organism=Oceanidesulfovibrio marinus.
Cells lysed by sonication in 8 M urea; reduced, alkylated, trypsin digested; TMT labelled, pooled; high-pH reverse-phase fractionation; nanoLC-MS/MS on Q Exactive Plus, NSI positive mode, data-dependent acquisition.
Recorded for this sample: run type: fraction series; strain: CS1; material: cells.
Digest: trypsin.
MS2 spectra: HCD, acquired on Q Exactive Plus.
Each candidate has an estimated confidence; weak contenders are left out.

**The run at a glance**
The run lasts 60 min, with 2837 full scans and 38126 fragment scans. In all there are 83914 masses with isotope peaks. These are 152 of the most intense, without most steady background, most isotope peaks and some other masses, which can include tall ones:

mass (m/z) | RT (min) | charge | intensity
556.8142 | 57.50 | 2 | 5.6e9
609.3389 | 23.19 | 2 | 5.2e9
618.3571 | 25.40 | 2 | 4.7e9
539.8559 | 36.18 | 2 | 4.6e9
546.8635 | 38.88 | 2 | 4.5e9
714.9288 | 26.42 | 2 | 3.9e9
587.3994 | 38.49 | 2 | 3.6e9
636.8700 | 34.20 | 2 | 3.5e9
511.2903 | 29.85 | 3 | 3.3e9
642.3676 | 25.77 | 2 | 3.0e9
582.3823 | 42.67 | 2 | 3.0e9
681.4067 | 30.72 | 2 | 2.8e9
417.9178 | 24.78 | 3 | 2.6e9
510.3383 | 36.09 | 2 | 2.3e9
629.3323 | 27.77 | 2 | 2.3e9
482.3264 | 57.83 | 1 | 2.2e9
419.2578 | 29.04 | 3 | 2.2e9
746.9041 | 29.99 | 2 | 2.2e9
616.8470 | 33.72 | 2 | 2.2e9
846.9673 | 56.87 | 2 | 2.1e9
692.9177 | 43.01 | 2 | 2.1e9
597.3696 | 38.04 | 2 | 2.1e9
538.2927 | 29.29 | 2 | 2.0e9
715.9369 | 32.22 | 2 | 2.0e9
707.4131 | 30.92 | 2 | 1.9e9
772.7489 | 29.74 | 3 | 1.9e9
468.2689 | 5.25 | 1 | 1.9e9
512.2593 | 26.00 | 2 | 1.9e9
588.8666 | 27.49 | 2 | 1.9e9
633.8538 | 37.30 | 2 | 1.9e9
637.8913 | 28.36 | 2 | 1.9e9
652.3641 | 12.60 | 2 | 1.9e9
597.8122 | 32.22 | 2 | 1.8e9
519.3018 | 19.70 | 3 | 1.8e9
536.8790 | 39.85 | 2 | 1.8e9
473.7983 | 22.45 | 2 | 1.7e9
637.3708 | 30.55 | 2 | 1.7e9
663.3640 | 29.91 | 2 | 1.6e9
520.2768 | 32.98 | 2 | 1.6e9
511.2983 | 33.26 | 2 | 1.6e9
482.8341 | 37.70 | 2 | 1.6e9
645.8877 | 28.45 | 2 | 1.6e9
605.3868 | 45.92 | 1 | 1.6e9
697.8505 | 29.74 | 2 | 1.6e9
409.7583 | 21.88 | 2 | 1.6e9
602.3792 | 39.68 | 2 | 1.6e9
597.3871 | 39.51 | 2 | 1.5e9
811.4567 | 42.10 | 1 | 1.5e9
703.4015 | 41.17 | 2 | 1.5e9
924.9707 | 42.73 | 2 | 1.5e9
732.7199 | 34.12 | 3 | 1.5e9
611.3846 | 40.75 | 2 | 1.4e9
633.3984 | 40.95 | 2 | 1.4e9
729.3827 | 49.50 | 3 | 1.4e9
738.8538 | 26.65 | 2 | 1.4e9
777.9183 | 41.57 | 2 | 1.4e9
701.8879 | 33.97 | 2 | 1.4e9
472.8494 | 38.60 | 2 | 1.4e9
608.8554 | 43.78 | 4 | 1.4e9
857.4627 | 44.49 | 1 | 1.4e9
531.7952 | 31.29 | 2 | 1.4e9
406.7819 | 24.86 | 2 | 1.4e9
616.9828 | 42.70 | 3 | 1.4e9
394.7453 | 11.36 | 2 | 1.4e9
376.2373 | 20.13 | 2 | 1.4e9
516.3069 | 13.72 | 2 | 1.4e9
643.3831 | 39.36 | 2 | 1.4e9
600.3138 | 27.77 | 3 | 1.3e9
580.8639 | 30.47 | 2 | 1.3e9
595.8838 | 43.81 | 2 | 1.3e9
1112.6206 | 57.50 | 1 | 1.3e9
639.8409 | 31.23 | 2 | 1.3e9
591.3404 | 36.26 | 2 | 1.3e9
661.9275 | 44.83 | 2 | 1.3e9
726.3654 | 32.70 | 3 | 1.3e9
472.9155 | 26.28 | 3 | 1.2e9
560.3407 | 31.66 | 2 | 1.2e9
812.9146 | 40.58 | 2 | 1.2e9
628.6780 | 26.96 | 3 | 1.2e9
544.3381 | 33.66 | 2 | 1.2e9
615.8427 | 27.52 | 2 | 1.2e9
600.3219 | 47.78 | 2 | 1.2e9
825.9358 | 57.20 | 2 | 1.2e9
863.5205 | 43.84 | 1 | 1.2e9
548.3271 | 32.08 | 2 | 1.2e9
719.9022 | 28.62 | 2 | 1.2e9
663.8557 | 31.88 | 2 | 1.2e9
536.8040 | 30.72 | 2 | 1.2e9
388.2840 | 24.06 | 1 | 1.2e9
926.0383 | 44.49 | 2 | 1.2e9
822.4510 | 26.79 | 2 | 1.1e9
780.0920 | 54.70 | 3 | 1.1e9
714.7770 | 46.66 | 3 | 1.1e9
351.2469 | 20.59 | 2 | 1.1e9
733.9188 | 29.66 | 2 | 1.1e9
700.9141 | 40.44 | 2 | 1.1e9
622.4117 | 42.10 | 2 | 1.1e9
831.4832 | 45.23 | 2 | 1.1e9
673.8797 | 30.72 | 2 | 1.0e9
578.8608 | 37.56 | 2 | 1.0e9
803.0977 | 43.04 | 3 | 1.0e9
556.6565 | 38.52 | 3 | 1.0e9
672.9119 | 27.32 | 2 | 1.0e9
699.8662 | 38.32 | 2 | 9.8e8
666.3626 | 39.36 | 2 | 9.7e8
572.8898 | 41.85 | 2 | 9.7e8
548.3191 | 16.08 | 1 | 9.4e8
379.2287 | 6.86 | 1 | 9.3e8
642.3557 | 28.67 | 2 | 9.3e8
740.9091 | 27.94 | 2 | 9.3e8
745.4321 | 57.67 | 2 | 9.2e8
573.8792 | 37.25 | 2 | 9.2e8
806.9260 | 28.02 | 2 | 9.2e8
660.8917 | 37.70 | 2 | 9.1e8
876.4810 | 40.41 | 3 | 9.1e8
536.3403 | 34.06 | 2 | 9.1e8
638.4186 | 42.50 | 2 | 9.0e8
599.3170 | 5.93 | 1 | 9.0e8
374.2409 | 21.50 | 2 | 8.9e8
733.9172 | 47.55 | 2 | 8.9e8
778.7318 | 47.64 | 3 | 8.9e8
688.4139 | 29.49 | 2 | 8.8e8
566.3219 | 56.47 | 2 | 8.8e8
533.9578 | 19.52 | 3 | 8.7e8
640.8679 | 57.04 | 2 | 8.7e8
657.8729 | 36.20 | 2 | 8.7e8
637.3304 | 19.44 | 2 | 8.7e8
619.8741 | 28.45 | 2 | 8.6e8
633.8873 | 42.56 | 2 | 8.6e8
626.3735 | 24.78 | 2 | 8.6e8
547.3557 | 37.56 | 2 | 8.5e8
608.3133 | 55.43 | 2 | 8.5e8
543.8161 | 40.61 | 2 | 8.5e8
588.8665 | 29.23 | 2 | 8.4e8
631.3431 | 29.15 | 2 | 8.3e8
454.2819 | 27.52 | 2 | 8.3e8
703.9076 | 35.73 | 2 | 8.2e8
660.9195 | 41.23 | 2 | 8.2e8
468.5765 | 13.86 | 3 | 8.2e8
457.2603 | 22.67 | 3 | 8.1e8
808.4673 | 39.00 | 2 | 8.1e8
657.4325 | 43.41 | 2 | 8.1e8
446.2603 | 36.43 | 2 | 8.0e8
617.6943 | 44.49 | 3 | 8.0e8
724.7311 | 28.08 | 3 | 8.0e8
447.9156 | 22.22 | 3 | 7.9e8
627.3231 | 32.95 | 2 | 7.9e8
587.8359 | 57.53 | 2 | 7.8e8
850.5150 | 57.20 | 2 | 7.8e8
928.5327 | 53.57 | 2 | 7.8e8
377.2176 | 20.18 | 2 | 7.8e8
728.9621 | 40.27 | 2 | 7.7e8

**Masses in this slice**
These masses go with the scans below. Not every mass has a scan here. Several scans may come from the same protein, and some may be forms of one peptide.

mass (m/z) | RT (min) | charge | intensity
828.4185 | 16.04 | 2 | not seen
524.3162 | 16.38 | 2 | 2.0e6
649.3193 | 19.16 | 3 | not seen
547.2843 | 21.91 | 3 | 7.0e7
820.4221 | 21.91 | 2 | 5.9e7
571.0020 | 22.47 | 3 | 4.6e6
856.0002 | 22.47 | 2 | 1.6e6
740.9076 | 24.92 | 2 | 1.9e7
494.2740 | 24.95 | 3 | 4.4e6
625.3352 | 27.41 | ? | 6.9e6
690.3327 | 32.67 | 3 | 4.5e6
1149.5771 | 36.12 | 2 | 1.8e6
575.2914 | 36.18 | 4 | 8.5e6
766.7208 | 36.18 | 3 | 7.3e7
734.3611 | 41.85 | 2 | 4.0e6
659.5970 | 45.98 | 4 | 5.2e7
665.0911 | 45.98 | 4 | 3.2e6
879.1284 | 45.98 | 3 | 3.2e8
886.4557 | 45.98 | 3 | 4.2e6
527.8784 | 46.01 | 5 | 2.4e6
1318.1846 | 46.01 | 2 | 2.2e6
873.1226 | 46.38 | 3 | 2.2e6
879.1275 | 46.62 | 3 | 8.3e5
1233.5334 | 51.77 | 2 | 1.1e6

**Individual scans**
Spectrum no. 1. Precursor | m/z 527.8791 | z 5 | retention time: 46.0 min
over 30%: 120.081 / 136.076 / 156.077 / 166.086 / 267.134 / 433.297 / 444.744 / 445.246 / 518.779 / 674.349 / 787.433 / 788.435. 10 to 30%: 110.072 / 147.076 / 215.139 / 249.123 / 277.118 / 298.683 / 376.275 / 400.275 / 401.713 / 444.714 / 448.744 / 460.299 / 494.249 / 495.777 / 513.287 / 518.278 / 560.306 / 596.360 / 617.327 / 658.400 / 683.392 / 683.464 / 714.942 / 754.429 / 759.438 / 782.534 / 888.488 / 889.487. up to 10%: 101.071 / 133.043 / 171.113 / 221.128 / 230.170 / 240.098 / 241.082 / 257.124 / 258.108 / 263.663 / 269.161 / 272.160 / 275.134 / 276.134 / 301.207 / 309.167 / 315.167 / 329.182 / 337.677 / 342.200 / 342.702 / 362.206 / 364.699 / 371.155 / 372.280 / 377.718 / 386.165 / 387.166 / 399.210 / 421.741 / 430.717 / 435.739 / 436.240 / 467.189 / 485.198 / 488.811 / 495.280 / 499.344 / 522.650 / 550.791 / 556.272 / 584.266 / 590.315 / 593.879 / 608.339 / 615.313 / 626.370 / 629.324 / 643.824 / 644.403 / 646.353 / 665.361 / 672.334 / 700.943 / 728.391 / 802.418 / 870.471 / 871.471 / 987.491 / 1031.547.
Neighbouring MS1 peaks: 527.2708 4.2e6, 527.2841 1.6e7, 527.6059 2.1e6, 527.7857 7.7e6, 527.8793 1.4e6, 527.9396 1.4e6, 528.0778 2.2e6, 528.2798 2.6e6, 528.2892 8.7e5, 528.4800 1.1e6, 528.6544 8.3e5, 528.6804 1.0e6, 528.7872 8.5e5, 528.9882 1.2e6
Candidates: {"(tmt)-HDFVC(cam)VIEGGLPTGDGGVYGK(tmt)": "99%"}
Annotated peaks: y1 376.275, y2 433.297, y3 596.360, y3^2+ 298.683, y10^2+ 590.315, b3 629.324, b3^2+ 315.167, b4 728.391, b4^2+ 364.699, b5^2+ 444.714, b6 987.491, b6^2+ 494.249, b7^2+ 550.791, b8^2+ 615.313, b9^2+ 643.824, b10^2+ 672.334, internal-VIE 342.200, internal-PTGD 371.155, internal-PTGDGG 485.198, immonium H 110.072, immonium F 120.081, immonium C(cam) 133.043, immonium Y 136.076, tag ion 230.170
Further peaks fit a co-eluting peptide: (tmt)-APDIGAFEFQQQ/3 at m/z 527.27, with y1 147.076, y2 275.134, b3 513.287, b4 626.370, b5 683.392, b6 754.429

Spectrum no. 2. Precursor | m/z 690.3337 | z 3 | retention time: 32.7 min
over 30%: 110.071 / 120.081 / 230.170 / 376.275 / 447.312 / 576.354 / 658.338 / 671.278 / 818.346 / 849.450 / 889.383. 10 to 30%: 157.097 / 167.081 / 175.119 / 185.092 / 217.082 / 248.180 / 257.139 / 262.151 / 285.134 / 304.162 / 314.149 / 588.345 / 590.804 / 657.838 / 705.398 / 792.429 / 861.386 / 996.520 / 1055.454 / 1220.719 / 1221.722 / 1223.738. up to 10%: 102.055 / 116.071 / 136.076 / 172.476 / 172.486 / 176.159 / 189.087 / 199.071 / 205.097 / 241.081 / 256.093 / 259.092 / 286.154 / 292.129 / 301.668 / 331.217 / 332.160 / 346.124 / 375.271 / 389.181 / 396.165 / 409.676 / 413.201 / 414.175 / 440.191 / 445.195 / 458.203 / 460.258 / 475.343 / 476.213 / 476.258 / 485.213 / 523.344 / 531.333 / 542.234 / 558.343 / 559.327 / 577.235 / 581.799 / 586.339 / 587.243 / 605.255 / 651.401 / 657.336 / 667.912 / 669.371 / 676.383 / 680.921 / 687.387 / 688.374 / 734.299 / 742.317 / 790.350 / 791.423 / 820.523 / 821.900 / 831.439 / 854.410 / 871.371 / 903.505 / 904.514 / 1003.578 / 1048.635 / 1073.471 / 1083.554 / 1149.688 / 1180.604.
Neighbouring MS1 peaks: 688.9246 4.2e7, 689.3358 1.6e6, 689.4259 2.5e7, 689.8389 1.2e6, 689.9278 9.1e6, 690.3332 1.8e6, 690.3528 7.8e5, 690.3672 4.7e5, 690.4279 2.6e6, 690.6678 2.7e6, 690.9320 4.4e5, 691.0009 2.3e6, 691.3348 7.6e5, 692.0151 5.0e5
Candidates: {"HFEAGEFAPSFGSEEAK(tmt)": "99%"}
Annotated peaks: y1 376.275, y2 447.312, y3 576.354, y4 705.398, y5 792.429, y6 849.450, y7 996.520, y8 1083.554, y9 1180.604, y9^2+ 590.804, b2 285.134, b3 414.175, b4 485.213, b5 542.234, b6 671.278, b7 818.346, b7^2+ 409.676, b8 889.383, b8^2+ 445.195, b10 1073.471, y3-H2O 558.343, y3-NH3 559.327, y4-H2O 687.387, y4-NH3 688.374, y6-H2O 831.439, y9-H2O^2+ 581.799, b3-H2O 396.165, b8-H2O 871.371, b10-H2O 1055.454, a2 257.139, a7 790.350, a8 861.386, internal-PS-CO 157.097, internal-PS-H2O 167.081, internal-PS 185.092, internal-SE-CO 189.087, internal-SE-H2O 199.071, internal-FG 205.097, internal-SE 217.082, internal-EE-H2O 241.081, internal-EE 259.092, internal-SFG 292.129, internal-PSF-H2O 314.149, internal-PSF 332.160, internal-SEE 346.124, internal-PSFG 389.181, internal-PSFGS 476.213, internal-PSFGSE 605.255, immonium E 102.055, immonium H 110.071, immonium F 120.081, tag ion 230.170

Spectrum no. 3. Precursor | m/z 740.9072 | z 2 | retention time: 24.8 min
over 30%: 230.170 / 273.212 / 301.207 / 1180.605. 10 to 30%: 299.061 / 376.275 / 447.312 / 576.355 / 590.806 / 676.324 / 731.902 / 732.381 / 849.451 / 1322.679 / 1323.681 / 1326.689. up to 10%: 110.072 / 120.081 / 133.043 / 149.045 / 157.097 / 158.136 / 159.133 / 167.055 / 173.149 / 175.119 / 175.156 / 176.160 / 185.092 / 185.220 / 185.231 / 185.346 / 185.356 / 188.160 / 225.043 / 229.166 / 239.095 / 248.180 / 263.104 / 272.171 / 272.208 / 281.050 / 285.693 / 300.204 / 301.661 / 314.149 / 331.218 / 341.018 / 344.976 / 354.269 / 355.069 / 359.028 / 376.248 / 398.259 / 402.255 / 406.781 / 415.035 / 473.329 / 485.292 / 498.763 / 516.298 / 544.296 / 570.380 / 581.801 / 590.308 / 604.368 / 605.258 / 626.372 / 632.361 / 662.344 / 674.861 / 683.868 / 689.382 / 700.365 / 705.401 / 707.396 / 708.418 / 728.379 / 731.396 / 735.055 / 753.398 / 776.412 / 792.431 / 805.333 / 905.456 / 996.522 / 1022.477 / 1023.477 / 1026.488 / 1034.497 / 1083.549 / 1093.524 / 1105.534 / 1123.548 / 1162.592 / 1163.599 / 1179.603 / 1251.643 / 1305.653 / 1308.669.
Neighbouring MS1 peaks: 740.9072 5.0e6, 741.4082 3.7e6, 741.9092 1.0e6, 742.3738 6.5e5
Relative to scan 2, this peptide measures about 588.18 Da lighter. Shared peaks include scan 2's y3, y4, y5, y6, y7, y8, y9 and y9^2+. Moved by the same mass: scan 2's b8 to 301.207 (b1 here), b10 to 485.292 (b3 here).
Candidates: {"(tmt)-APSFGSEEAK(tmt)": "99%"}
Annotated peaks: y1 376.275, y2 447.312, y3 576.355, y4 705.401, y5 792.431, y6 849.451, y7 996.522, y7^2+ 498.763, y8 1083.549, y9 1180.605, y9^2+ 590.806, b1 301.207, b2 398.259, b3 485.292, b4 632.361, b5 689.382, b6 776.412, b7 905.456, b8 1034.497, b9 1105.534, y9-H2O 1162.592, y9-H2O^2+ 581.801, a1 273.212, a4 604.368, precursor-H2O^2+ 731.902, internal-PS-CO 157.097, internal-PS 185.092, internal-PSFGSE 605.258, immonium F 120.081, tag ion 230.170, y9-H2O isotope 1163.599

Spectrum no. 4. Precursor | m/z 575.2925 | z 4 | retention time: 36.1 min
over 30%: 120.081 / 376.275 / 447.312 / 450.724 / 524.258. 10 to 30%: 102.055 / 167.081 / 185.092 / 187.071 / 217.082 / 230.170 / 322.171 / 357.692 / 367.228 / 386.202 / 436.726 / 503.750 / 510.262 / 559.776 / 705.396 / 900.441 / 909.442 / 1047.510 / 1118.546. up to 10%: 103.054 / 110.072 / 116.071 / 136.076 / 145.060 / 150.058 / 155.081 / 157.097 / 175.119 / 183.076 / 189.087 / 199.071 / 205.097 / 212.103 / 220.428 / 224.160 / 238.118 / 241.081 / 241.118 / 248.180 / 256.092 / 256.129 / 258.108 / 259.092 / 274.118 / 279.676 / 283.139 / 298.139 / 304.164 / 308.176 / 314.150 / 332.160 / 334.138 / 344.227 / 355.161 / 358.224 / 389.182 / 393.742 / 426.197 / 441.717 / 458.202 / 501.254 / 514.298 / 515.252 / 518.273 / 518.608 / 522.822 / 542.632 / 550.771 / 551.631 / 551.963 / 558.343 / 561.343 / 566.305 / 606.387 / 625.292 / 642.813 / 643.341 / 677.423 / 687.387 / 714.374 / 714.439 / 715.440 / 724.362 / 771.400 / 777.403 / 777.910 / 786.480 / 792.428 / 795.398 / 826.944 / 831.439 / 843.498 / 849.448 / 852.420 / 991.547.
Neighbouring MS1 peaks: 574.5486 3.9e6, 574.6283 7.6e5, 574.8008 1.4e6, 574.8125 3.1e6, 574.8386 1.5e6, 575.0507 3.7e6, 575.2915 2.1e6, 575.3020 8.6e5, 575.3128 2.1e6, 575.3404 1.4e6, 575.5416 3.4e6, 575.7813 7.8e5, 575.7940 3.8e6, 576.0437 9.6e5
Against scan 2, this peptide measures about 229.16 Da heavier. Shared peaks include scan 2's y1, y2, y4, y5 and y6. Shifted by that mass: that scan's b2 to 514.298, b3 to 643.341, b4 to 714.374, b5 to 771.400, b6 to 900.441.
Candidates: {"(tmt)-HFEAGEFAPSFGSEEAK(tmt)": "99%"}
Annotated peaks: y1 376.275, y2 447.312, y2^2+ 224.160, y4 705.396, y5 792.428, y6 849.448, b1 367.228, b2 514.298, b3 643.341, b3^2+ 322.171, b4 714.374, b4^2+ 357.692, b5 771.400, b5^2+ 386.202, b6 900.441, b6^2+ 450.724, b7 1047.510, b7^2+ 524.258, b8 1118.546, b8^2+ 559.776, y3-H2O 558.343, y3-H2O^2+ 279.676, y4-H2O 687.387, y6-H2O 831.439, b6-H2O^2+ 441.717, b7-H2O^2+ 515.252, b8-H2O^2+ 550.771, b10-H2O^2+ 642.813, internal-GS 145.060, internal-PS-CO 157.097, internal-PS-H2O 167.081, internal-PS 185.092, internal-GE 187.071, internal-SE-CO 189.087, internal-SE-H2O 199.071, internal-FG 205.097, internal-SE 217.082, internal-APS-H2O 238.118, internal-EE-H2O 241.081, internal-APS 256.129, internal-EAG 258.108, internal-EE 259.092, internal-PSF-H2O 314.150, internal-PSF 332.160, internal-GEF 334.138, internal-PSFG 389.182, immonium E 102.055, immonium H 110.072, immonium F 120.081, tag ion 230.170

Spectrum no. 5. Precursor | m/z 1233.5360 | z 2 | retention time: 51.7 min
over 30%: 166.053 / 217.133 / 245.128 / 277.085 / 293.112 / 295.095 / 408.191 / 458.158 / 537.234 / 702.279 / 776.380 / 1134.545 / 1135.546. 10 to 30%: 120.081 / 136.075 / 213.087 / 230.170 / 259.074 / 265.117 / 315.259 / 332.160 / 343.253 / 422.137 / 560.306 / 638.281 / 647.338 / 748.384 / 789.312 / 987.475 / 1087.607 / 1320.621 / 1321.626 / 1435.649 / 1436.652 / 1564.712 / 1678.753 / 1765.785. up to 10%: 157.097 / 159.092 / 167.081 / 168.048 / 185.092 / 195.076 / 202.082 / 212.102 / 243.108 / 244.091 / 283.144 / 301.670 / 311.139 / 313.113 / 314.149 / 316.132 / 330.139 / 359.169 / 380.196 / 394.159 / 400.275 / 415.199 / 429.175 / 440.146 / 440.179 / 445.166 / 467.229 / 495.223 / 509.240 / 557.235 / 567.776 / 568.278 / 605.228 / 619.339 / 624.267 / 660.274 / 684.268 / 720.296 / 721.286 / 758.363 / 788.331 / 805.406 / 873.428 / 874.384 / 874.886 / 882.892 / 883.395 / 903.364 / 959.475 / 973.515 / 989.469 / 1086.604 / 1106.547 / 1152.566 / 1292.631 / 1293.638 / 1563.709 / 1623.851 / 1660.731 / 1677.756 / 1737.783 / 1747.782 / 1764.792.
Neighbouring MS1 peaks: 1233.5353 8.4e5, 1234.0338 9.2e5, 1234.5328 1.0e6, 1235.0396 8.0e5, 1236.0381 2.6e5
Candidates: {"(tmt)-IGC(cam)SEPNFWDQNSPFYEM(ox)": "99%"}
Annotated peaks: y1 166.053, y2 295.095, y3 458.158, y4 605.228, y5 702.279, y6 789.312, b1 343.253, b2 400.275, b3 560.306, b4 647.338, b5 776.380, b6 873.428, b7 987.475, b8 1134.545, b9 1320.621, b10 1435.649, b11 1563.709, b12 1677.756, b13 1764.792, y2-H2O 277.085, y3-CH4SO 394.159, y3-H2O 440.146, y5-CH4SO 638.281, y5-H2O 684.268, b5-H2O 758.363, b12-NH3 1660.731, a1 315.259, a4 619.339, a5 748.384, a7 959.475, a8 1106.547, a9 1292.631, internal-SP-CO 157.097, internal-SP-H2O 167.081, internal-SP 185.092, internal-NS 202.082, internal-PN 212.102, internal-PF-CO 217.133, internal-QN 243.108, internal-DQ 244.091, internal-PF 245.128, internal-YE-CO 265.117, internal-FY-CO 283.144, internal-YE 293.112, internal-FY 311.139, internal-SPF-H2O 314.149, internal-QNS 330.139, internal-SPF 332.160, internal-PNF 359.169, internal-PFY 408.191, internal-FYE 440.179, internal-DQNS 445.166, internal-SPFY 495.223, internal-PFYE 537.234, internal-PNFWD 660.274, internal-PNFWDQ 788.331, immonium F 120.081, immonium Y 136.075, immonium W 159.092, tag ion 230.170, b8 isotope 1135.546, a9 isotope 1293.638, b10 isotope 1436.652, b12 isotope 1678.753

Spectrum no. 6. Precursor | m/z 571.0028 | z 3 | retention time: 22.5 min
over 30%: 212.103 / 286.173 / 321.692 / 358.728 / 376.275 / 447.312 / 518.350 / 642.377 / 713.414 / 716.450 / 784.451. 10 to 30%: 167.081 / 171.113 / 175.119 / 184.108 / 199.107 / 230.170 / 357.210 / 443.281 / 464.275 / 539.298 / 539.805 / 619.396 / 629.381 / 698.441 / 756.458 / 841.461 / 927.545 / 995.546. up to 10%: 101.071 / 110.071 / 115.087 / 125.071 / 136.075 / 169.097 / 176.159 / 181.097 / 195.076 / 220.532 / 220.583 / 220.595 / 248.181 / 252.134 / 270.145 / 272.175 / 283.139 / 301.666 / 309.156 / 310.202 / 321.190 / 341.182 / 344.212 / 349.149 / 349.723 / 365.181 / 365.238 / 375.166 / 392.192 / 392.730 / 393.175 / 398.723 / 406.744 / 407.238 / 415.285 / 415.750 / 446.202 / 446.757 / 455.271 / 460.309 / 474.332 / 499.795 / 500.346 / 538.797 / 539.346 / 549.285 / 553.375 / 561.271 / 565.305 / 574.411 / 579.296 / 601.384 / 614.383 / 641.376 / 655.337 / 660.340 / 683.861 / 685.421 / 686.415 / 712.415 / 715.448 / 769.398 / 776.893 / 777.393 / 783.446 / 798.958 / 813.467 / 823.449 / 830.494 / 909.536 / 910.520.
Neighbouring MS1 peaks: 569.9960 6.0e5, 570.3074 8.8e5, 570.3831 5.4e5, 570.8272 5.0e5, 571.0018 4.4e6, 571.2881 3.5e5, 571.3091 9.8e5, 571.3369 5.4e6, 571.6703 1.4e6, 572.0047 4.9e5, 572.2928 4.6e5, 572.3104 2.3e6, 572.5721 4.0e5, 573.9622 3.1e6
Candidates: {"(tmt)-GGVQAAAPNPTAAK(tmt)": "99%"}
Annotated peaks: y1 376.275, y2 447.312, y3 518.350, y4 619.396, y4^2+ 310.202, y5 716.450, y5^2+ 358.728, y6 830.494, y6^2+ 415.750, y7 927.545, y7^2+ 464.275, y8^2+ 499.795, b2 344.212, b3 443.281, b5 642.377, b6 713.414, b7 784.451, b9 995.546, y4-H2O 601.384, y5-H2O 698.441, y5-H2O^2+ 349.723, y6-NH3 813.467, y6-H2O^2+ 406.744, y6-NH3^2+ 407.238, y7-H2O 909.536, y7-NH3 910.520, y7-H2O^2+ 455.271, a3 415.285, a5 614.383, a6 685.421, a7 756.458, internal-AP 169.097, internal-PT-CO 171.113, internal-PT-H2O 181.097, internal-PN-CO 184.108, internal-PT 199.107, internal-PN 212.103, internal-PTA-H2O 252.134, internal-PTA 270.145, internal-APN 283.139, internal-PNP 309.156, internal-PTAA 341.182, immonium Q 101.071, tag ion 230.170

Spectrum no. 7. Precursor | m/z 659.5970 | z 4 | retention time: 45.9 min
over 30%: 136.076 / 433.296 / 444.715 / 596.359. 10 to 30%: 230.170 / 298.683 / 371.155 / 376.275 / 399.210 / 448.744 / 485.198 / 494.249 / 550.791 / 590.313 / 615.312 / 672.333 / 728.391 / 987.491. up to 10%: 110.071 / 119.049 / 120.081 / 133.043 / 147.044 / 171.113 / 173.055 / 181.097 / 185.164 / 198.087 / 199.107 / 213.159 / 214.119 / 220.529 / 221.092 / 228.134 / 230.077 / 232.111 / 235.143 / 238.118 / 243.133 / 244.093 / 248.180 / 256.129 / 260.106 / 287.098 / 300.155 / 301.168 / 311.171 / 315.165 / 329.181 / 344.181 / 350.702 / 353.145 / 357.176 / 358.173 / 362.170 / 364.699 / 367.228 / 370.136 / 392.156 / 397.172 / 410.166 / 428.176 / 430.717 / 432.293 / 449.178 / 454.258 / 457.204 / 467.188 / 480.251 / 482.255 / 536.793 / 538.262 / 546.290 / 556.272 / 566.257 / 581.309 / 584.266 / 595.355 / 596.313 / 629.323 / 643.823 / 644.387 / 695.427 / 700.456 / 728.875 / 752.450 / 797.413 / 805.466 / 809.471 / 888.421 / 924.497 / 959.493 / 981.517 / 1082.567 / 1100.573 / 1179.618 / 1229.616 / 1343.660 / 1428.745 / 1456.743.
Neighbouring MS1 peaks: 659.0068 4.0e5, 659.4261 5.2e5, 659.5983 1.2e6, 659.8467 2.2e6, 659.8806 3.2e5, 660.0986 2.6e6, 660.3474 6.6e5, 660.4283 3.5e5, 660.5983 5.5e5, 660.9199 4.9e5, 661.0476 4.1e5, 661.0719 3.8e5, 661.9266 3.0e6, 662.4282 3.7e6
The same neutral mass as scan 1, at another charge and at about the same time. Recurring here: scan 1's b8^2+, b9^2+, b10^2+, y1, y2, y3, y3^2+ and y10^2+.
Candidates: {"(tmt)-HDFVC(cam)VIEGGLPTGDGGVYGK(tmt)": "99%"}
Annotated peaks: y1 376.275, y2 433.296, y3 596.359, y3^2+ 298.683, y4 695.427, y5 752.450, y6 809.471, y7 924.497, y8 981.517, y9 1082.567, y10 1179.618, y10^2+ 590.313, b1 367.228, b2 482.255, b3 629.323, b3^2+ 315.165, b4 728.391, b4^2+ 364.699, b5 888.421, b5^2+ 444.715, b6 987.491, b6^2+ 494.249, b7 1100.573, b7^2+ 550.791, b8 1229.616, b8^2+ 615.312, b9^2+ 643.823, b10 1343.660, b10^2+ 672.333, b11 1456.743, b11^2+ 728.875, y10-H2O^2+ 581.309, a2 454.258, a6 959.493, a11 1428.745, internal-GL 171.113, internal-GD 173.055, internal-PT-H2O 181.097, internal-VI-CO 185.164, internal-PT 199.107, internal-VI 213.159, internal-GGV 214.119, internal-YG 221.092, internal-GGL 228.134, internal-GDG 230.077, internal-VC(cam)-CO 232.111, internal-PTG-H2O 238.118, internal-IE 243.133, internal-EGG 244.093, internal-PTG 256.129, internal-VC(cam) 260.106, internal-GDGG 287.098, internal-IEG 300.155, internal-IEGG 357.176, internal-DFV 362.170, internal-PTGD 371.155, internal-PTGDG 428.176, internal-PTGDGG 485.198, immonium H 110.071, immonium F 120.081, immonium C(cam) 133.043, immonium Y 136.076, tag ion 230.170

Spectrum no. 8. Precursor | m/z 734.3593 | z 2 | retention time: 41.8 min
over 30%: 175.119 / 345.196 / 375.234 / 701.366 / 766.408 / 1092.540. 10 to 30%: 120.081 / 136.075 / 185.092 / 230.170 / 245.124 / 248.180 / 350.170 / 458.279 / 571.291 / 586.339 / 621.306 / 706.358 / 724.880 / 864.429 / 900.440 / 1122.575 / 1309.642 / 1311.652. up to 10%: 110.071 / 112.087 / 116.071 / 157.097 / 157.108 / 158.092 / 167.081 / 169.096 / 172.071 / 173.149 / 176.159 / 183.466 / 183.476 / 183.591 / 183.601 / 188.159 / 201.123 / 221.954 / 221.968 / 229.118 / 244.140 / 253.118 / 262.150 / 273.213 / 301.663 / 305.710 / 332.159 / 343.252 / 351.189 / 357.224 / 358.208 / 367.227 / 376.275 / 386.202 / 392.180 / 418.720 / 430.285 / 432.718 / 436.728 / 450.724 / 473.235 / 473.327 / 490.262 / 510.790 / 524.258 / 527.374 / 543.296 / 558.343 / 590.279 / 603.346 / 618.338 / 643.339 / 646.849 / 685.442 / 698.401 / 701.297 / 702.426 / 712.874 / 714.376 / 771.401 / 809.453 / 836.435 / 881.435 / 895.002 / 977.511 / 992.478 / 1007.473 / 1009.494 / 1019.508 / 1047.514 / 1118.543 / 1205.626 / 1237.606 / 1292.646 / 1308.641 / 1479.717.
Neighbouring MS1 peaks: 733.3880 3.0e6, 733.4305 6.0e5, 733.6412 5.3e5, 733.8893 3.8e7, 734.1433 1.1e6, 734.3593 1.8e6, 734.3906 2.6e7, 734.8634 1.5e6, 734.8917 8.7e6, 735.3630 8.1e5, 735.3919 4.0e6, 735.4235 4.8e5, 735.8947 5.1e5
Against scan 4, this peptide measures about 830.44 Da lighter. Shared peaks include scan 4's b4, b5, b5^2+, b6, b6^2+, b7, b7^2+ and b8.
Candidates: {"(tmt)-HFEAGEFAPSF": "90%"}
Annotated peaks: y2 253.118, y3 350.170, b1 367.227, b3 643.339, b4 714.376, b5 771.401, b5^2+ 386.202, b6 900.440, b6^2+ 450.724, b7 1047.514, b7^2+ 524.258, b8 1118.543, y3-H2O 332.159, a7 1019.508, immonium H 110.071, immonium F 120.081, tag ion 230.170

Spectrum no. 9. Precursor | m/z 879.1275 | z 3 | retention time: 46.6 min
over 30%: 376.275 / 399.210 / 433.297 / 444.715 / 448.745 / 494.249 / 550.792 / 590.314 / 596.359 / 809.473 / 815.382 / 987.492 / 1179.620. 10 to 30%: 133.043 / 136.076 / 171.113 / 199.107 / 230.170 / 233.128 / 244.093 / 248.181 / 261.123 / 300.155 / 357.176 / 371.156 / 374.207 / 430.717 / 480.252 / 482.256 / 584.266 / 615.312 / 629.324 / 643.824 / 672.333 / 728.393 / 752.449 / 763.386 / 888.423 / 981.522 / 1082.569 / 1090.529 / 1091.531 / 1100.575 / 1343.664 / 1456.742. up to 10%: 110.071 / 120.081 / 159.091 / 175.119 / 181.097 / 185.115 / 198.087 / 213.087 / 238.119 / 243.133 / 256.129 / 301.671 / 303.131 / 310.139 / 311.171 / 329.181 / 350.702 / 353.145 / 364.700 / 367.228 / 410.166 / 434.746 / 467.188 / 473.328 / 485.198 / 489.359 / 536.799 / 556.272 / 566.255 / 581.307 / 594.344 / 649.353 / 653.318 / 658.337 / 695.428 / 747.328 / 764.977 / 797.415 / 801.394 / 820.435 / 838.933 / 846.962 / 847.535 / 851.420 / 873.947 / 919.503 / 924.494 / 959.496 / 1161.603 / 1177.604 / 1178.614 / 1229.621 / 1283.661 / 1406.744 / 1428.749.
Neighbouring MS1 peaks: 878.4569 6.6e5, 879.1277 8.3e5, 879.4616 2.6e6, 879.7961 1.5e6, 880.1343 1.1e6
The same neutral mass as scan 1, in a different charge state. The peaks in common include that scan's b7^2+, b8^2+, b9^2+, b10^2+, y1, y2, y3 and y10^2+.
Candidates: {"(tmt)-HDFVC(cam)VIEGGLPTGDGGVYGK(tmt)": "99%"}
Annotated peaks: y1 376.275, y2 433.297, y3 596.359, y4 695.428, y5 752.449, y6 809.473, y7 924.494, y8 981.522, y9 1082.569, y10 1179.620, y10^2+ 590.314, y13 1406.744, b1 367.228, b2 482.256, b3 629.324, b4 728.393, b4^2+ 364.700, b5 888.423, b5^2+ 444.715, b6 987.492, b6^2+ 494.249, b7 1100.575, b7^2+ 550.792, b8 1229.621, b8^2+ 615.312, b9^2+ 643.824, b10 1343.664, b10^2+ 672.333, b11 1456.742, y10-H2O 1161.603, y10-H2O^2+ 581.307, a6 959.496, a11 1428.749, internal-GL 171.113, internal-PT-H2O 181.097, internal-PT 199.107, internal-PTG-H2O 238.119, internal-IE 243.133, internal-EGG 244.093, internal-PTG 256.129, internal-IEG 300.155, internal-IEGG 357.176, internal-PTGD 371.156, internal-PTGDGG 485.198, immonium H 110.071, immonium F 120.081, immonium C(cam) 133.043, immonium Y 136.076, tag ion 230.170

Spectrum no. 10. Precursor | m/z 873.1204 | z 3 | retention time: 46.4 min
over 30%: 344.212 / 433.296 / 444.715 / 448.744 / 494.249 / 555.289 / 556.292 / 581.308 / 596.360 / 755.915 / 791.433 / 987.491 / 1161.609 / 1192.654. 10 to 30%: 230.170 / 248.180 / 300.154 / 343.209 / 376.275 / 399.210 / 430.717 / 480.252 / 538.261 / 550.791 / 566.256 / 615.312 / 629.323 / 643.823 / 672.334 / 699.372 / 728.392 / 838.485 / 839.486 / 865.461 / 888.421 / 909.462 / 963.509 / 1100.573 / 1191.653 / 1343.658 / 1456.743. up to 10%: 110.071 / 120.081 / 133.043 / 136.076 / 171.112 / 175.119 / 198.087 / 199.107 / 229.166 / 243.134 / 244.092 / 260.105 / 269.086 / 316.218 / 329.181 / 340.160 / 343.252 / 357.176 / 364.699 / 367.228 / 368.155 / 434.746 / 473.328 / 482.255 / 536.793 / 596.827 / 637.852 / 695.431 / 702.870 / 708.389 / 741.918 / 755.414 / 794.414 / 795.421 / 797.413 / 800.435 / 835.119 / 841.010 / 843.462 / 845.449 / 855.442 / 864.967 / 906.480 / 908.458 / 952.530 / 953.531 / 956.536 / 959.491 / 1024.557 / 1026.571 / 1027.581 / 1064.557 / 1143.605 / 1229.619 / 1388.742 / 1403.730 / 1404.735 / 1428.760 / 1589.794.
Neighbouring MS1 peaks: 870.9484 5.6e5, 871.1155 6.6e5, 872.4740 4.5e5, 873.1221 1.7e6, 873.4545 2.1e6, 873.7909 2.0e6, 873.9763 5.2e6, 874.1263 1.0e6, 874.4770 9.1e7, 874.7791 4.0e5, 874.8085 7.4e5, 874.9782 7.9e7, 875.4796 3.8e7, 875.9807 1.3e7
Compared with scan 7, the neutral mass is about 18.02 Da lighter. The peaks in common include that scan's b9^2+, b10, b10^2+, b11, y1, y2, y3 and y4. Shifted by that mass, divided by the ion's charge: that scan's y7 to 906.480, y8 to 963.509, y9 to 1064.557, y10 to 1161.609, y10^2+ to 581.308.
Candidates: {"(tmt)-HDFVC(cam)VIEGGLPTGD(-h2o)GGVYGK(tmt)": "85%"}
Annotated peaks: y1 376.275, y2 433.296, y3 596.360, y4 695.431, y7 906.480, y8 963.509, y9 1064.557, y10 1161.609, y10^2+ 581.308, y11^2+ 637.852, y13 1388.742, y16^2+ 865.461, b1 367.228, b2 482.255, b3 629.323, b4 728.392, b4^2+ 364.699, b5 888.421, b5^2+ 444.715, b6 987.491, b6^2+ 494.249, b7 1100.573, b7^2+ 550.791, b8 1229.619, b8^2+ 615.312, b9^2+ 643.823, b10 1343.658, b10^2+ 672.334, b11 1456.743, y10-H2O 1143.605, a6 959.491, internal-GL 171.112, internal-PT 199.107, internal-IE 243.134, internal-EGG 244.092, internal-VC(cam) 260.105, internal-GD(-h2o)GG 269.086, internal-IEG 300.154, internal-IEGG 357.176, immonium H 110.071, immonium F 120.081, immonium C(cam) 133.043, immonium Y 136.076, tag ion 230.170

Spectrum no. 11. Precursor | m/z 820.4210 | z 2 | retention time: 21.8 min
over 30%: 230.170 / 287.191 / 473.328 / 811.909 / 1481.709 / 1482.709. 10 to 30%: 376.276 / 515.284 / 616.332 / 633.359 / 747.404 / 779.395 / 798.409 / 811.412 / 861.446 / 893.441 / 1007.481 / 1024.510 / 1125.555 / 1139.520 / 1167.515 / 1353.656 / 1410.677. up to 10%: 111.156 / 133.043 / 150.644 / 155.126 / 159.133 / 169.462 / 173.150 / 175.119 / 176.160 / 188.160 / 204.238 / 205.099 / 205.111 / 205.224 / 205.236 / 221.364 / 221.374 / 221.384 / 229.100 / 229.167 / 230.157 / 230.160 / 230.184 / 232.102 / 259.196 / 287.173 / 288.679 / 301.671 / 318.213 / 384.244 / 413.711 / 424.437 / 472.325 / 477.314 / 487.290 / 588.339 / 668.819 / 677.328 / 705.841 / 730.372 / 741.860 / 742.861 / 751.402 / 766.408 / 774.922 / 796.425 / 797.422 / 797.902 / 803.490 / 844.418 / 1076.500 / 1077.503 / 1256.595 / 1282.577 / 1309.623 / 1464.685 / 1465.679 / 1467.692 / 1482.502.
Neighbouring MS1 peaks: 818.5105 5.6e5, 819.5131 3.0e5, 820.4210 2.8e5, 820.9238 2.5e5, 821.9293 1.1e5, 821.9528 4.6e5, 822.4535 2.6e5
Candidates: {"(tmt)-GPMTYNNC(cam)PK(tmt)": "99%"}
Annotated peaks: y1 376.276, y2 473.328, y3 633.359, y4 747.404, y5 861.446, y6 1024.510, y7 1125.555, y8 1256.595, y9 1353.656, y9^2+ 677.328, b1 287.191, b2 384.244, b3 515.284, b4 616.332, b5 779.395, b6 893.441, b7 1007.481, b8 1167.515, y4-NH3 730.372, y5-NH3 844.418, y9-NH3^2+ 668.819, a1 259.196, a3 487.290, a4 588.339, a5 751.402, a8 1139.520, precursor-H2O^2+ 811.412, precursor-NH3^2+ 811.909, internal-PM 229.100, immonium C(cam) 133.043, tag ion 230.170

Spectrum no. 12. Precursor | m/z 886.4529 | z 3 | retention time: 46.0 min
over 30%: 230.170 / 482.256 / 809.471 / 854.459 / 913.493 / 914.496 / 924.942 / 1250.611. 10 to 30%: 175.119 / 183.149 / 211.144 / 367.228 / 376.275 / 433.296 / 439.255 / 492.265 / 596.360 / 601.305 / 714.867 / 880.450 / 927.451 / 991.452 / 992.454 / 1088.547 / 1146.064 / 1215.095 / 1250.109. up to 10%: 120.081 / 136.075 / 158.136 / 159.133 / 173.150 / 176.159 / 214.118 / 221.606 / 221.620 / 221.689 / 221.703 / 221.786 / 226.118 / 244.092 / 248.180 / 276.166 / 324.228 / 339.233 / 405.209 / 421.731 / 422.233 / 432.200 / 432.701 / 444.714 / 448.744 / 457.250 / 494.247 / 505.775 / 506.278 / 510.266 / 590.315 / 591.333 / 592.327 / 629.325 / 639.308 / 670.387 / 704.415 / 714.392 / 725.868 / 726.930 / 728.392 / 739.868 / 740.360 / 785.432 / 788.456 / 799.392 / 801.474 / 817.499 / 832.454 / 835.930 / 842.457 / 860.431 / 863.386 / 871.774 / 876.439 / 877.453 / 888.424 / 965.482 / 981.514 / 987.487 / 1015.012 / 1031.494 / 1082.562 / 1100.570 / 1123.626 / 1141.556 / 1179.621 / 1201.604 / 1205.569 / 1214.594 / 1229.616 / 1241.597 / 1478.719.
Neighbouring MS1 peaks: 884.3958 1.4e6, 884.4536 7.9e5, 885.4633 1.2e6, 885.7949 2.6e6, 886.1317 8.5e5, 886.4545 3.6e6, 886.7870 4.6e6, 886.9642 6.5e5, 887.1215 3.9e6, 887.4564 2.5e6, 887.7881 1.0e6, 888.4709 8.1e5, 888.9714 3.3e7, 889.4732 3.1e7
Candidates: not identified

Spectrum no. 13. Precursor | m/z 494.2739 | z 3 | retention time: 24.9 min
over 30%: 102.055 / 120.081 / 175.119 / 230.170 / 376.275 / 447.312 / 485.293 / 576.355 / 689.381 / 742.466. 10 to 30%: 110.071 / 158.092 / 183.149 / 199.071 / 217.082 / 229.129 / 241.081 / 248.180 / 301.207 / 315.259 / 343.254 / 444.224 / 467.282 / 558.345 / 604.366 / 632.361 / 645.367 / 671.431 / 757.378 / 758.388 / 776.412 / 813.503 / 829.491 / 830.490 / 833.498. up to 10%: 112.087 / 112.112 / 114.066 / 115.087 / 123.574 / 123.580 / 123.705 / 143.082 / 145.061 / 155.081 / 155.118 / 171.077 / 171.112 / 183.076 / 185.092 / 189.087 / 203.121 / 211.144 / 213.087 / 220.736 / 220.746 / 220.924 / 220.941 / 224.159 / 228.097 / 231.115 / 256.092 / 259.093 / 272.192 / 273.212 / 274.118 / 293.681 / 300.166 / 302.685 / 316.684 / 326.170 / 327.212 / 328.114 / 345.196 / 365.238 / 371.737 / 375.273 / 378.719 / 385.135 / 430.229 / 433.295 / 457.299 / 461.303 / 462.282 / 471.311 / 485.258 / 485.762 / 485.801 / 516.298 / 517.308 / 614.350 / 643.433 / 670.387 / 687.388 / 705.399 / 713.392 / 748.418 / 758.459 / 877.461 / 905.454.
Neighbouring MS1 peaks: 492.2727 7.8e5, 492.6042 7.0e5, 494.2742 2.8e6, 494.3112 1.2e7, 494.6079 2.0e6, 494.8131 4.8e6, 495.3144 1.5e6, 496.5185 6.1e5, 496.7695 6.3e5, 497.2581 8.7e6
Same neutral mass as scan 3, in a different charge state and at about the same time. Shared peaks include that scan's b4, b5, b6, b7, y1, y2, y3 and y4.
Candidates: {"(tmt)-APSFGSEEAK(tmt)": "99%"}
Annotated peaks: y1 376.275, y2 447.312, y2^2+ 224.159, y3 576.355, y4 705.399, b1 301.207, b3 485.293, b4 632.361, b5 689.381, b6 776.412, b7 905.454, y3-H2O 558.345, y4-H2O 687.388, b3-H2O 467.282, b4-H2O 614.350, a1 273.212, a3 457.299, a4 604.366, a6 748.418, a7 877.461, immonium E 102.055, immonium F 120.081, tag ion 230.170

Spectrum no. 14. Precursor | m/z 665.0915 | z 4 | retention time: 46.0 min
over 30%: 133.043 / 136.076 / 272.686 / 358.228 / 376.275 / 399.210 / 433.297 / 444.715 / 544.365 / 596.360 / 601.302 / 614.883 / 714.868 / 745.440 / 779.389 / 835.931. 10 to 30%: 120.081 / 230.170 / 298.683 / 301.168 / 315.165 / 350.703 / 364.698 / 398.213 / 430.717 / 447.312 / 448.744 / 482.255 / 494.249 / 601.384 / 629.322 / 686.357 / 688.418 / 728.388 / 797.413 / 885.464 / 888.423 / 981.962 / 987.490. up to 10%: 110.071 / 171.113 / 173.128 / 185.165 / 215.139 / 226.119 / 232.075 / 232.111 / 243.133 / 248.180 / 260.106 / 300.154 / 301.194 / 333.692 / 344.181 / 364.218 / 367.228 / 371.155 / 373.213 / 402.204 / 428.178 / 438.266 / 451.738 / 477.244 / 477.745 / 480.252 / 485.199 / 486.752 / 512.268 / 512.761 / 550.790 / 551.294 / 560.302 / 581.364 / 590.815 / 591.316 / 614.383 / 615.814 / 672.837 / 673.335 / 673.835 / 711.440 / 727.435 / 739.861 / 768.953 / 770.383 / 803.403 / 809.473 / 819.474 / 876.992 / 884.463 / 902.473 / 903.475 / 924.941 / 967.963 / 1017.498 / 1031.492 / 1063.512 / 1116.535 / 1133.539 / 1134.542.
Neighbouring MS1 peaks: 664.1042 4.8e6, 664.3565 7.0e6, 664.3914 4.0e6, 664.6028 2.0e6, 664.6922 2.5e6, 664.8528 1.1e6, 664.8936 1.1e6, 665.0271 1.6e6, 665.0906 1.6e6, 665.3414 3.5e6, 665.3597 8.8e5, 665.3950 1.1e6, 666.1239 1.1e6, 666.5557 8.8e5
Against scan 9, the neutral mass is about 21.98 Da heavier. The peaks in common include scan 9's b5^2+, b6, b6^2+, b7^2+, y1, y2, y3 and y6. Moved by the same mass, divided by the ion's charge: that scan's y10^2+ to 601.302.
Candidates: {"(tmt)-HDFVC(cam)VIEGGLPTGDGGVYGK(tmt) with a sodium ion in place of a proton (+21.982 Da) (unlocalised)": "90%"}
Annotated peaks: y1 376.275, y2 433.297, y3 596.360, y3^2+ 298.683, y6 809.473, y10^2+ 601.302, y12^2+ 686.357, y13^2+ 714.868, y14^2+ 779.389, y15^2+ 835.931, y16^2+ 885.464, b1 367.228, b2 482.255, b3 629.322, b3^2+ 315.165, b4 728.388, b4^2+ 364.698, b5 888.423, b5^2+ 444.715, b6 987.490, b6^2+ 494.249, b7^2+ 550.790, b15^2+ 924.941, b17^2+ 981.962, b18^2+ 1031.492, y14-H2O^2+ 770.383, internal-GL 171.113, internal-IE-CO 215.139, internal-VC(cam)-CO 232.111, internal-IE 243.133, internal-VC(cam) 260.106, internal-IEG 300.154, immonium H 110.071, immonium F 120.081, immonium C(cam) 133.043, immonium Y 136.076, tag ion 230.170, b7^2+ isotope 551.294

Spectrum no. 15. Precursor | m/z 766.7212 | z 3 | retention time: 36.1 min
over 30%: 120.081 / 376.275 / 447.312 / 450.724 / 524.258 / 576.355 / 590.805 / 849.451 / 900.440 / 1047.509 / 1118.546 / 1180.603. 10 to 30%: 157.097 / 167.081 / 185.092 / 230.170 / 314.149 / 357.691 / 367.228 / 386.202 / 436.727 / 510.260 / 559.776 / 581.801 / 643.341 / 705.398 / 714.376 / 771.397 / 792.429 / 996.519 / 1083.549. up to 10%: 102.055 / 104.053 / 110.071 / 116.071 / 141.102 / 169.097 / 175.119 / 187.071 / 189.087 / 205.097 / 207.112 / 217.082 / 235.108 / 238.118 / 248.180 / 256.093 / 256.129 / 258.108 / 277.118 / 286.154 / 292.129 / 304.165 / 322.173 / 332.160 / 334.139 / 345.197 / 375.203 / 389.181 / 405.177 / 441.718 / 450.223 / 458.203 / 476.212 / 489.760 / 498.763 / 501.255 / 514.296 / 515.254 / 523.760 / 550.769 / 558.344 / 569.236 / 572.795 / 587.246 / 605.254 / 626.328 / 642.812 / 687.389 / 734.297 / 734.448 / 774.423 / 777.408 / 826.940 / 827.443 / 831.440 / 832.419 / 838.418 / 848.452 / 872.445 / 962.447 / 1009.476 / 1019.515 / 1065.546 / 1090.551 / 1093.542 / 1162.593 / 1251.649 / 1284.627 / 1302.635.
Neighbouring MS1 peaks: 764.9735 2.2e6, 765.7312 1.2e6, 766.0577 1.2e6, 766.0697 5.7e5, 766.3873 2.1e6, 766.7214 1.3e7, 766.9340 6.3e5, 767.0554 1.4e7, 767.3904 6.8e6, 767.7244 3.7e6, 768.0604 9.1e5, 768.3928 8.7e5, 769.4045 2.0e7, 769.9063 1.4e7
Same neutral mass as scan 4, at another charge and at about the same time. The peaks in common include that scan's b7^2+, b8, b8^2+, y1, y2, y4, y5 and y6.
Candidates: {"(tmt)-HFEAGEFAPSFGSEEAK(tmt)": "99%"}
Annotated peaks: y1 376.275, y2 447.312, y3 576.355, y4 705.398, y5 792.429, y6 849.451, y7 996.519, y7^2+ 498.763, y8 1083.549, y9 1180.603, y9^2+ 590.805, y10 1251.649, y10^2+ 626.328, b1 367.228, b2 514.296, b3 643.341, b3^2+ 322.173, b4 714.376, b4^2+ 357.691, b5 771.397, b5^2+ 386.202, b6 900.440, b6^2+ 450.724, b7 1047.509, b7^2+ 524.258, b8 1118.546, b8^2+ 559.776, b10 1302.635, y3-H2O 558.344, y4-H2O 687.389, y5-H2O 774.423, y6-H2O 831.440, y6-NH3 832.419, y7-H2O^2+ 489.760, y8-H2O 1065.546, y9-H2O 1162.593, y9-H2O^2+ 581.801, b6-H2O^2+ 441.718, b7-H2O^2+ 515.254, b8-H2O^2+ 550.769, b10-H2O 1284.627, b10-H2O^2+ 642.812, a6 872.445, a7 1019.515, a8 1090.551, internal-AP-CO 141.102, internal-PS-CO 157.097, internal-PS-H2O 167.081, internal-AP 169.097, internal-PS 185.092, internal-GE 187.071, internal-SE-CO 189.087, internal-FG 205.097, internal-SF-CO 207.112, internal-SE 217.082, internal-SF 235.108, internal-APS-H2O 238.118, internal-APS 256.129, internal-EAG 258.108, internal-FE 277.118, internal-SFG 292.129, internal-PSF-H2O 314.149, internal-PSF 332.160, internal-GEF 334.139, internal-PSFG 389.181, internal-FEAG 405.177, internal-PSFGS 476.212, internal-PSFGSE 605.254, immonium E 102.055, immonium H 110.071, immonium F 120.081, tag ion 230.170

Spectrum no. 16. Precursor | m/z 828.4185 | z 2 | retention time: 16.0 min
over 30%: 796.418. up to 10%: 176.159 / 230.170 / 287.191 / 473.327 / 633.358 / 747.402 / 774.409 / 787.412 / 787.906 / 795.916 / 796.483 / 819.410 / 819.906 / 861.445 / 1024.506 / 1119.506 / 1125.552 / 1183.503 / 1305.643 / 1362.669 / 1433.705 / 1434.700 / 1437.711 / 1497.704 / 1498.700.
Compared with scan 11, this peptide measures about 15.99 Da heavier. The peaks in common include scan 11's b1, y2, y3, y4, y5, y6 and y7. Shifted by that mass: scan 11's b8 to 1183.503.
Candidates: {"(tmt)-GPM(ox)TYNNC(cam)PK(tmt)": "99%"}
Annotated peaks: y2 473.327, y3 633.358, y4 747.402, y5 861.445, y6 1024.506, y7 1125.552, b1 287.191, b8 1183.503, y9-CH4SO 1305.643, b8-CH4SO 1119.506, precursor-CH4SO^2+ 796.418, precursor-H2O^2+ 819.410, precursor-NH3^2+ 819.906, tag ion 230.170

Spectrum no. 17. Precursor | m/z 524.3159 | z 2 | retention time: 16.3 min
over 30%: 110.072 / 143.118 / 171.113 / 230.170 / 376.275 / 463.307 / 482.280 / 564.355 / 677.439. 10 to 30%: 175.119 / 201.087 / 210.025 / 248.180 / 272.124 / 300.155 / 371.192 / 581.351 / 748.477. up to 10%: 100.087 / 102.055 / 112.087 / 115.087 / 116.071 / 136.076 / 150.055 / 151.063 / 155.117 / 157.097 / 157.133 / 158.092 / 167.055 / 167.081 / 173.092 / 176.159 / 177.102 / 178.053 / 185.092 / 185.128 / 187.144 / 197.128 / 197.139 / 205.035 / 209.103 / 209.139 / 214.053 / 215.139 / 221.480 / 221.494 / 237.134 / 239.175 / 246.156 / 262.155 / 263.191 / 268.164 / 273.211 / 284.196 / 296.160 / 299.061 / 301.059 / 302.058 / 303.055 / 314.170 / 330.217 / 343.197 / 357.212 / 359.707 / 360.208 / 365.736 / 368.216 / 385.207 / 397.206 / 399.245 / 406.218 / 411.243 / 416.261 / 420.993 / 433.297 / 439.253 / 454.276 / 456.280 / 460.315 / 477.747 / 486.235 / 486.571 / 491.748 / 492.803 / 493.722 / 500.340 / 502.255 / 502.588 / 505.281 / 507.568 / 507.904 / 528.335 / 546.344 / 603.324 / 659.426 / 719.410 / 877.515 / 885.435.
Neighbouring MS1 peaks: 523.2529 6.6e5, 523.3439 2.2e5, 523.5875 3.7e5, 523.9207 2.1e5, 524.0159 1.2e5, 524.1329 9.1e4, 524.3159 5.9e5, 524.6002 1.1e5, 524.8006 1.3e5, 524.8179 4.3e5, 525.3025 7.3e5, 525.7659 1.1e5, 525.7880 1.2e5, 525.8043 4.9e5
Candidates: {"VAEALTSK(tmt)": "99%"}
Annotated peaks: y1 376.275, y2 463.307, y3 564.355, y4 677.439, y5 748.477, y6 877.515, b2 171.113, b3 300.155, b4 371.192, y3-H2O 546.344, y4-H2O 659.426, y4-H2O^2+ 330.217, y5-H2O^2+ 365.736, a2 143.118, a4 343.197, internal-AL-CO 157.133, internal-AE-CO 173.092, internal-AL 185.128, internal-LT-CO 187.144, internal-LT-H2O 197.128, internal-AE 201.087, internal-LT 215.139, internal-AEA 272.124, internal-EAL-H2O 296.160, internal-EAL 314.170, internal-AEAL 385.207, immonium E 102.055, tag ion 230.170

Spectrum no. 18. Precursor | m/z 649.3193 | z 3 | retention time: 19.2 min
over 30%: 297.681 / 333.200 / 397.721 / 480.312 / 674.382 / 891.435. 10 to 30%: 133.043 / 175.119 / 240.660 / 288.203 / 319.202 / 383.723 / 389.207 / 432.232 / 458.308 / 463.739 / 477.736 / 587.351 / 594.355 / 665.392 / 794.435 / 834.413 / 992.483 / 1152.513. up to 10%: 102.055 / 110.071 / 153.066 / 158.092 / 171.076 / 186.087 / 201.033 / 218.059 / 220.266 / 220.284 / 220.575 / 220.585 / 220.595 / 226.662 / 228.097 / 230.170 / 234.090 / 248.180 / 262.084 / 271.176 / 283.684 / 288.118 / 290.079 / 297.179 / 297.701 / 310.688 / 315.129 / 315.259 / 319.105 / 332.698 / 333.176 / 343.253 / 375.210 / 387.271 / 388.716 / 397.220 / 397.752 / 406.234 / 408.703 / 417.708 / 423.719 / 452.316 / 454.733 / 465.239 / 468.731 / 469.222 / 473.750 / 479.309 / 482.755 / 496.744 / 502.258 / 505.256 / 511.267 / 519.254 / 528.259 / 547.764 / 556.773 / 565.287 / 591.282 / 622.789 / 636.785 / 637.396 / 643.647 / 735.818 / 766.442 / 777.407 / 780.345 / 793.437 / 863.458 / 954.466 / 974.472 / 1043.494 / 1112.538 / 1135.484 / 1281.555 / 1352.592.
Candidates: {"(tmt)-LHNAEC(cam)TGC(cam)SEAVLR": "99%"}
Annotated peaks: y1 175.119, y2 288.203, y3 387.271, y4 458.308, y5 587.351, y6 674.382, y7 834.413, y7^2+ 417.708, y8 891.435, y9 992.483, y9^2+ 496.744, y10 1152.513, y11 1281.555, y12 1352.592, b1 343.253, b2 480.312, b2^2+ 240.660, b3 594.355, b3^2+ 297.681, b4 665.392, b4^2+ 333.200, b5 794.435, b5^2+ 397.721, b6 954.466, b6^2+ 477.736, b7^2+ 528.259, b8 1112.538, b8^2+ 556.773, b9^2+ 636.785, b12^2+ 780.345, y1-NH3 158.092, y2-NH3 271.176, y7-H2O^2+ 408.703, y9-H2O 974.472, y10-NH3 1135.484, b5-NH3 777.407, b5-H2O^2+ 388.716, b5-NH3^2+ 389.207, b6-H2O^2+ 468.731, b6-NH3^2+ 469.222, b7-H2O^2+ 519.254, b8-H2O^2+ 547.764, b11-H2O^2+ 735.818, a1 315.259, a2 452.316, a4 637.396, a5 766.442, precursor-NH3^3+ 643.647, internal-NA 186.087, internal-GC(cam) 218.059, internal-C(cam)T-CO 234.090, internal-C(cam)T 262.084, internal-SEA 288.118, internal-EC(cam) 290.079, internal-NAE 315.129, internal-C(cam)TG 319.105, immonium E 102.055, immonium H 110.071, immonium C(cam) 133.043, tag ion 230.170

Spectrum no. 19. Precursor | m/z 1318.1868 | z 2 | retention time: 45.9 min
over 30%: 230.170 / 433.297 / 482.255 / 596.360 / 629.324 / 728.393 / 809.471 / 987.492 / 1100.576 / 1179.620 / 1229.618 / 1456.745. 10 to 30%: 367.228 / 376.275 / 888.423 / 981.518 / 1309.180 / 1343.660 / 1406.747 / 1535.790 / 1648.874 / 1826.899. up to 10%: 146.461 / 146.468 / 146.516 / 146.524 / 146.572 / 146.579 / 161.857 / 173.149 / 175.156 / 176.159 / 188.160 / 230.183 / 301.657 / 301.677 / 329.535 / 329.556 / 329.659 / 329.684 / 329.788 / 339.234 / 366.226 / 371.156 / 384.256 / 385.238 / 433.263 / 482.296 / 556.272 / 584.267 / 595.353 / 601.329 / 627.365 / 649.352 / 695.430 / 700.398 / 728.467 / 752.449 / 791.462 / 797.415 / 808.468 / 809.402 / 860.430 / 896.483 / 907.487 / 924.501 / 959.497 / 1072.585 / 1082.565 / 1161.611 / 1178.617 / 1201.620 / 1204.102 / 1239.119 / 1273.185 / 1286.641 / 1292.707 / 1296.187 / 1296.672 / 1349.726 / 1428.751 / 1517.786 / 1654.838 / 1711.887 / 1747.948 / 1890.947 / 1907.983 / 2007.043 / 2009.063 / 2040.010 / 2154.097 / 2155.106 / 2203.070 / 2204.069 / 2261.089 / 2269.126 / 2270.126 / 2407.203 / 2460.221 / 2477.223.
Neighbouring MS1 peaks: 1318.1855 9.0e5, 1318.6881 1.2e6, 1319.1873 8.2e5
The same neutral mass as scan 1, at another charge and at about the same time. Shared peaks include scan 1's b3, b4, b6, y1, y2 and y3.
Candidates: {"(tmt)-HDFVC(cam)VIEGGLPTGDGGVYGK(tmt)": "99%"}
Annotated peaks: y1 376.275, y2 433.297, y3 596.360, y4 695.430, y5 752.449, y6 809.471, y7 924.501, y8 981.518, y9 1082.565, y10 1179.620, y11 1292.707, y12 1349.726, y13 1406.747, y14 1535.790, y15 1648.874, y16 1747.948, y17 1907.983, y18 2007.043, y19 2154.097, y20 2269.126, b1 367.228, b2 482.255, b3 629.324, b4 728.393, b5 888.423, b6 987.492, b7 1100.576, b8 1229.618, b9 1286.641, b10 1343.660, b11 1456.745, b13 1654.838, b15 1826.899, b18 2040.010, b19 2203.070, y10-H2O 1161.611, y14-H2O 1517.786, y17-NH3 1890.947, a1 339.234, a3 601.329, a4 700.398, a5 860.430, a6 959.497, a7 1072.585, a8 1201.620, a11 1428.751, precursor-H2O^2+ 1309.180, internal-PTGD 371.156, tag ion 230.170, y19 isotope 2155.106, b19 isotope 2204.069, y20 isotope 2270.126

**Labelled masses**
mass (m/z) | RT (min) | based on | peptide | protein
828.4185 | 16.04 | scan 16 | (tmt)-GPM(ox)TYNNC(cam)PK(tmt) | cytochrome-c3 hydrogenase (A0A6P1ZIM3)
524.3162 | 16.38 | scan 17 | VAEALTSK(tmt) | cytochrome-c3 hydrogenase (A0A6P1ZIM3)
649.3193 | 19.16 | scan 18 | (tmt)-LHNAEC(cam)TGC(cam)SEAVLR | cytochrome-c3 hydrogenase (A0A6P1ZIM3)
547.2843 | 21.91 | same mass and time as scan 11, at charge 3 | (tmt)-GPMTYNNC(cam)PK(tmt) | cytochrome-c3 hydrogenase (A0A6P1ZIM3)
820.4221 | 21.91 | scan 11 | (tmt)-GPMTYNNC(cam)PK(tmt) | cytochrome-c3 hydrogenase (A0A6P1ZIM3)
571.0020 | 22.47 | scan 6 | (tmt)-GGVQAAAPNPTAAK(tmt) | cytochrome-c3 hydrogenase (A0A6P1ZIM3)
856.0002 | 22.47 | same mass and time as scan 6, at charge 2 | (tmt)-GGVQAAAPNPTAAK(tmt) | cytochrome-c3 hydrogenase (A0A6P1ZIM3)
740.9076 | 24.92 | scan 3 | (tmt)-APSFGSEEAK(tmt) | cytochrome-c3 hydrogenase (A0A6P1ZIM3)
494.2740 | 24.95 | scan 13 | (tmt)-APSFGSEEAK(tmt) | cytochrome-c3 hydrogenase (A0A6P1ZIM3)
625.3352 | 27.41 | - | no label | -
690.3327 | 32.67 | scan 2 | HFEAGEFAPSFGSEEAK(tmt) | cytochrome-c3 hydrogenase (A0A6P1ZIM3)
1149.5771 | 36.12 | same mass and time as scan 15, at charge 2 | (tmt)-HFEAGEFAPSFGSEEAK(tmt) | cytochrome-c3 hydrogenase (A0A6P1ZIM3)
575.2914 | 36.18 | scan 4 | (tmt)-HFEAGEFAPSFGSEEAK(tmt) | cytochrome-c3 hydrogenase (A0A6P1ZIM3)
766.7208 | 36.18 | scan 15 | (tmt)-HFEAGEFAPSFGSEEAK(tmt) | cytochrome-c3 hydrogenase (A0A6P1ZIM3)
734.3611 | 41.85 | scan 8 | (tmt)-HFEAGEFAPSF | cytochrome-c3 hydrogenase (A0A6P1ZIM3)
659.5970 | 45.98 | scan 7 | (tmt)-HDFVC(cam)VIEGGLPTGDGGVYGK(tmt) | cytochrome-c3 hydrogenase (A0A6P1ZIM3)
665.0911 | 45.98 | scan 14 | (tmt)-HDFVC(cam)VIEGGLPTGDGGVYGK(tmt), carrying a sodium ion in place of a proton (+21.982 Da) at an undetermined site | cytochrome-c3 hydrogenase (A0A6P1ZIM3)
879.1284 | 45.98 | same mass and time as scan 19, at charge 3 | (tmt)-HDFVC(cam)VIEGGLPTGDGGVYGK(tmt) | cytochrome-c3 hydrogenase (A0A6P1ZIM3)
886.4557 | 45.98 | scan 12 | no label | -
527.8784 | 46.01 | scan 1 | (tmt)-HDFVC(cam)VIEGGLPTGDGGVYGK(tmt) | cytochrome-c3 hydrogenase (A0A6P1ZIM3)
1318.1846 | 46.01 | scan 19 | (tmt)-HDFVC(cam)VIEGGLPTGDGGVYGK(tmt) | cytochrome-c3 hydrogenase (A0A6P1ZIM3)
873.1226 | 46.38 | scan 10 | (tmt)-HDFVC(cam)VIEGGLPTGD(-h2o)GGVYGK(tmt) | cytochrome-c3 hydrogenase (A0A6P1ZIM3)
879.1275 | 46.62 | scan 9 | (tmt)-HDFVC(cam)VIEGGLPTGDGGVYGK(tmt) | cytochrome-c3 hydrogenase (A0A6P1ZIM3)
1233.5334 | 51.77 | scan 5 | (tmt)-IGC(cam)SEPNFWDQNSPFYEM(ox) | cytochrome-c3 hydrogenase (A0A6P1ZIM3)

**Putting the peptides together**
- Scans 1, 2, 3, 4, 5, 6, 7, 8, 9, 10, 11, 13, 14, 15, 16, 17, 18 and 19: 9 peptides of cytochrome-c3 hydrogenase (DQK91_07030, A0A6P1ZIM3). These scans cover residues 47-54, 62-76, 116-136, 166-179, 243-259, 271-280 and 297-314 of its 314 residues.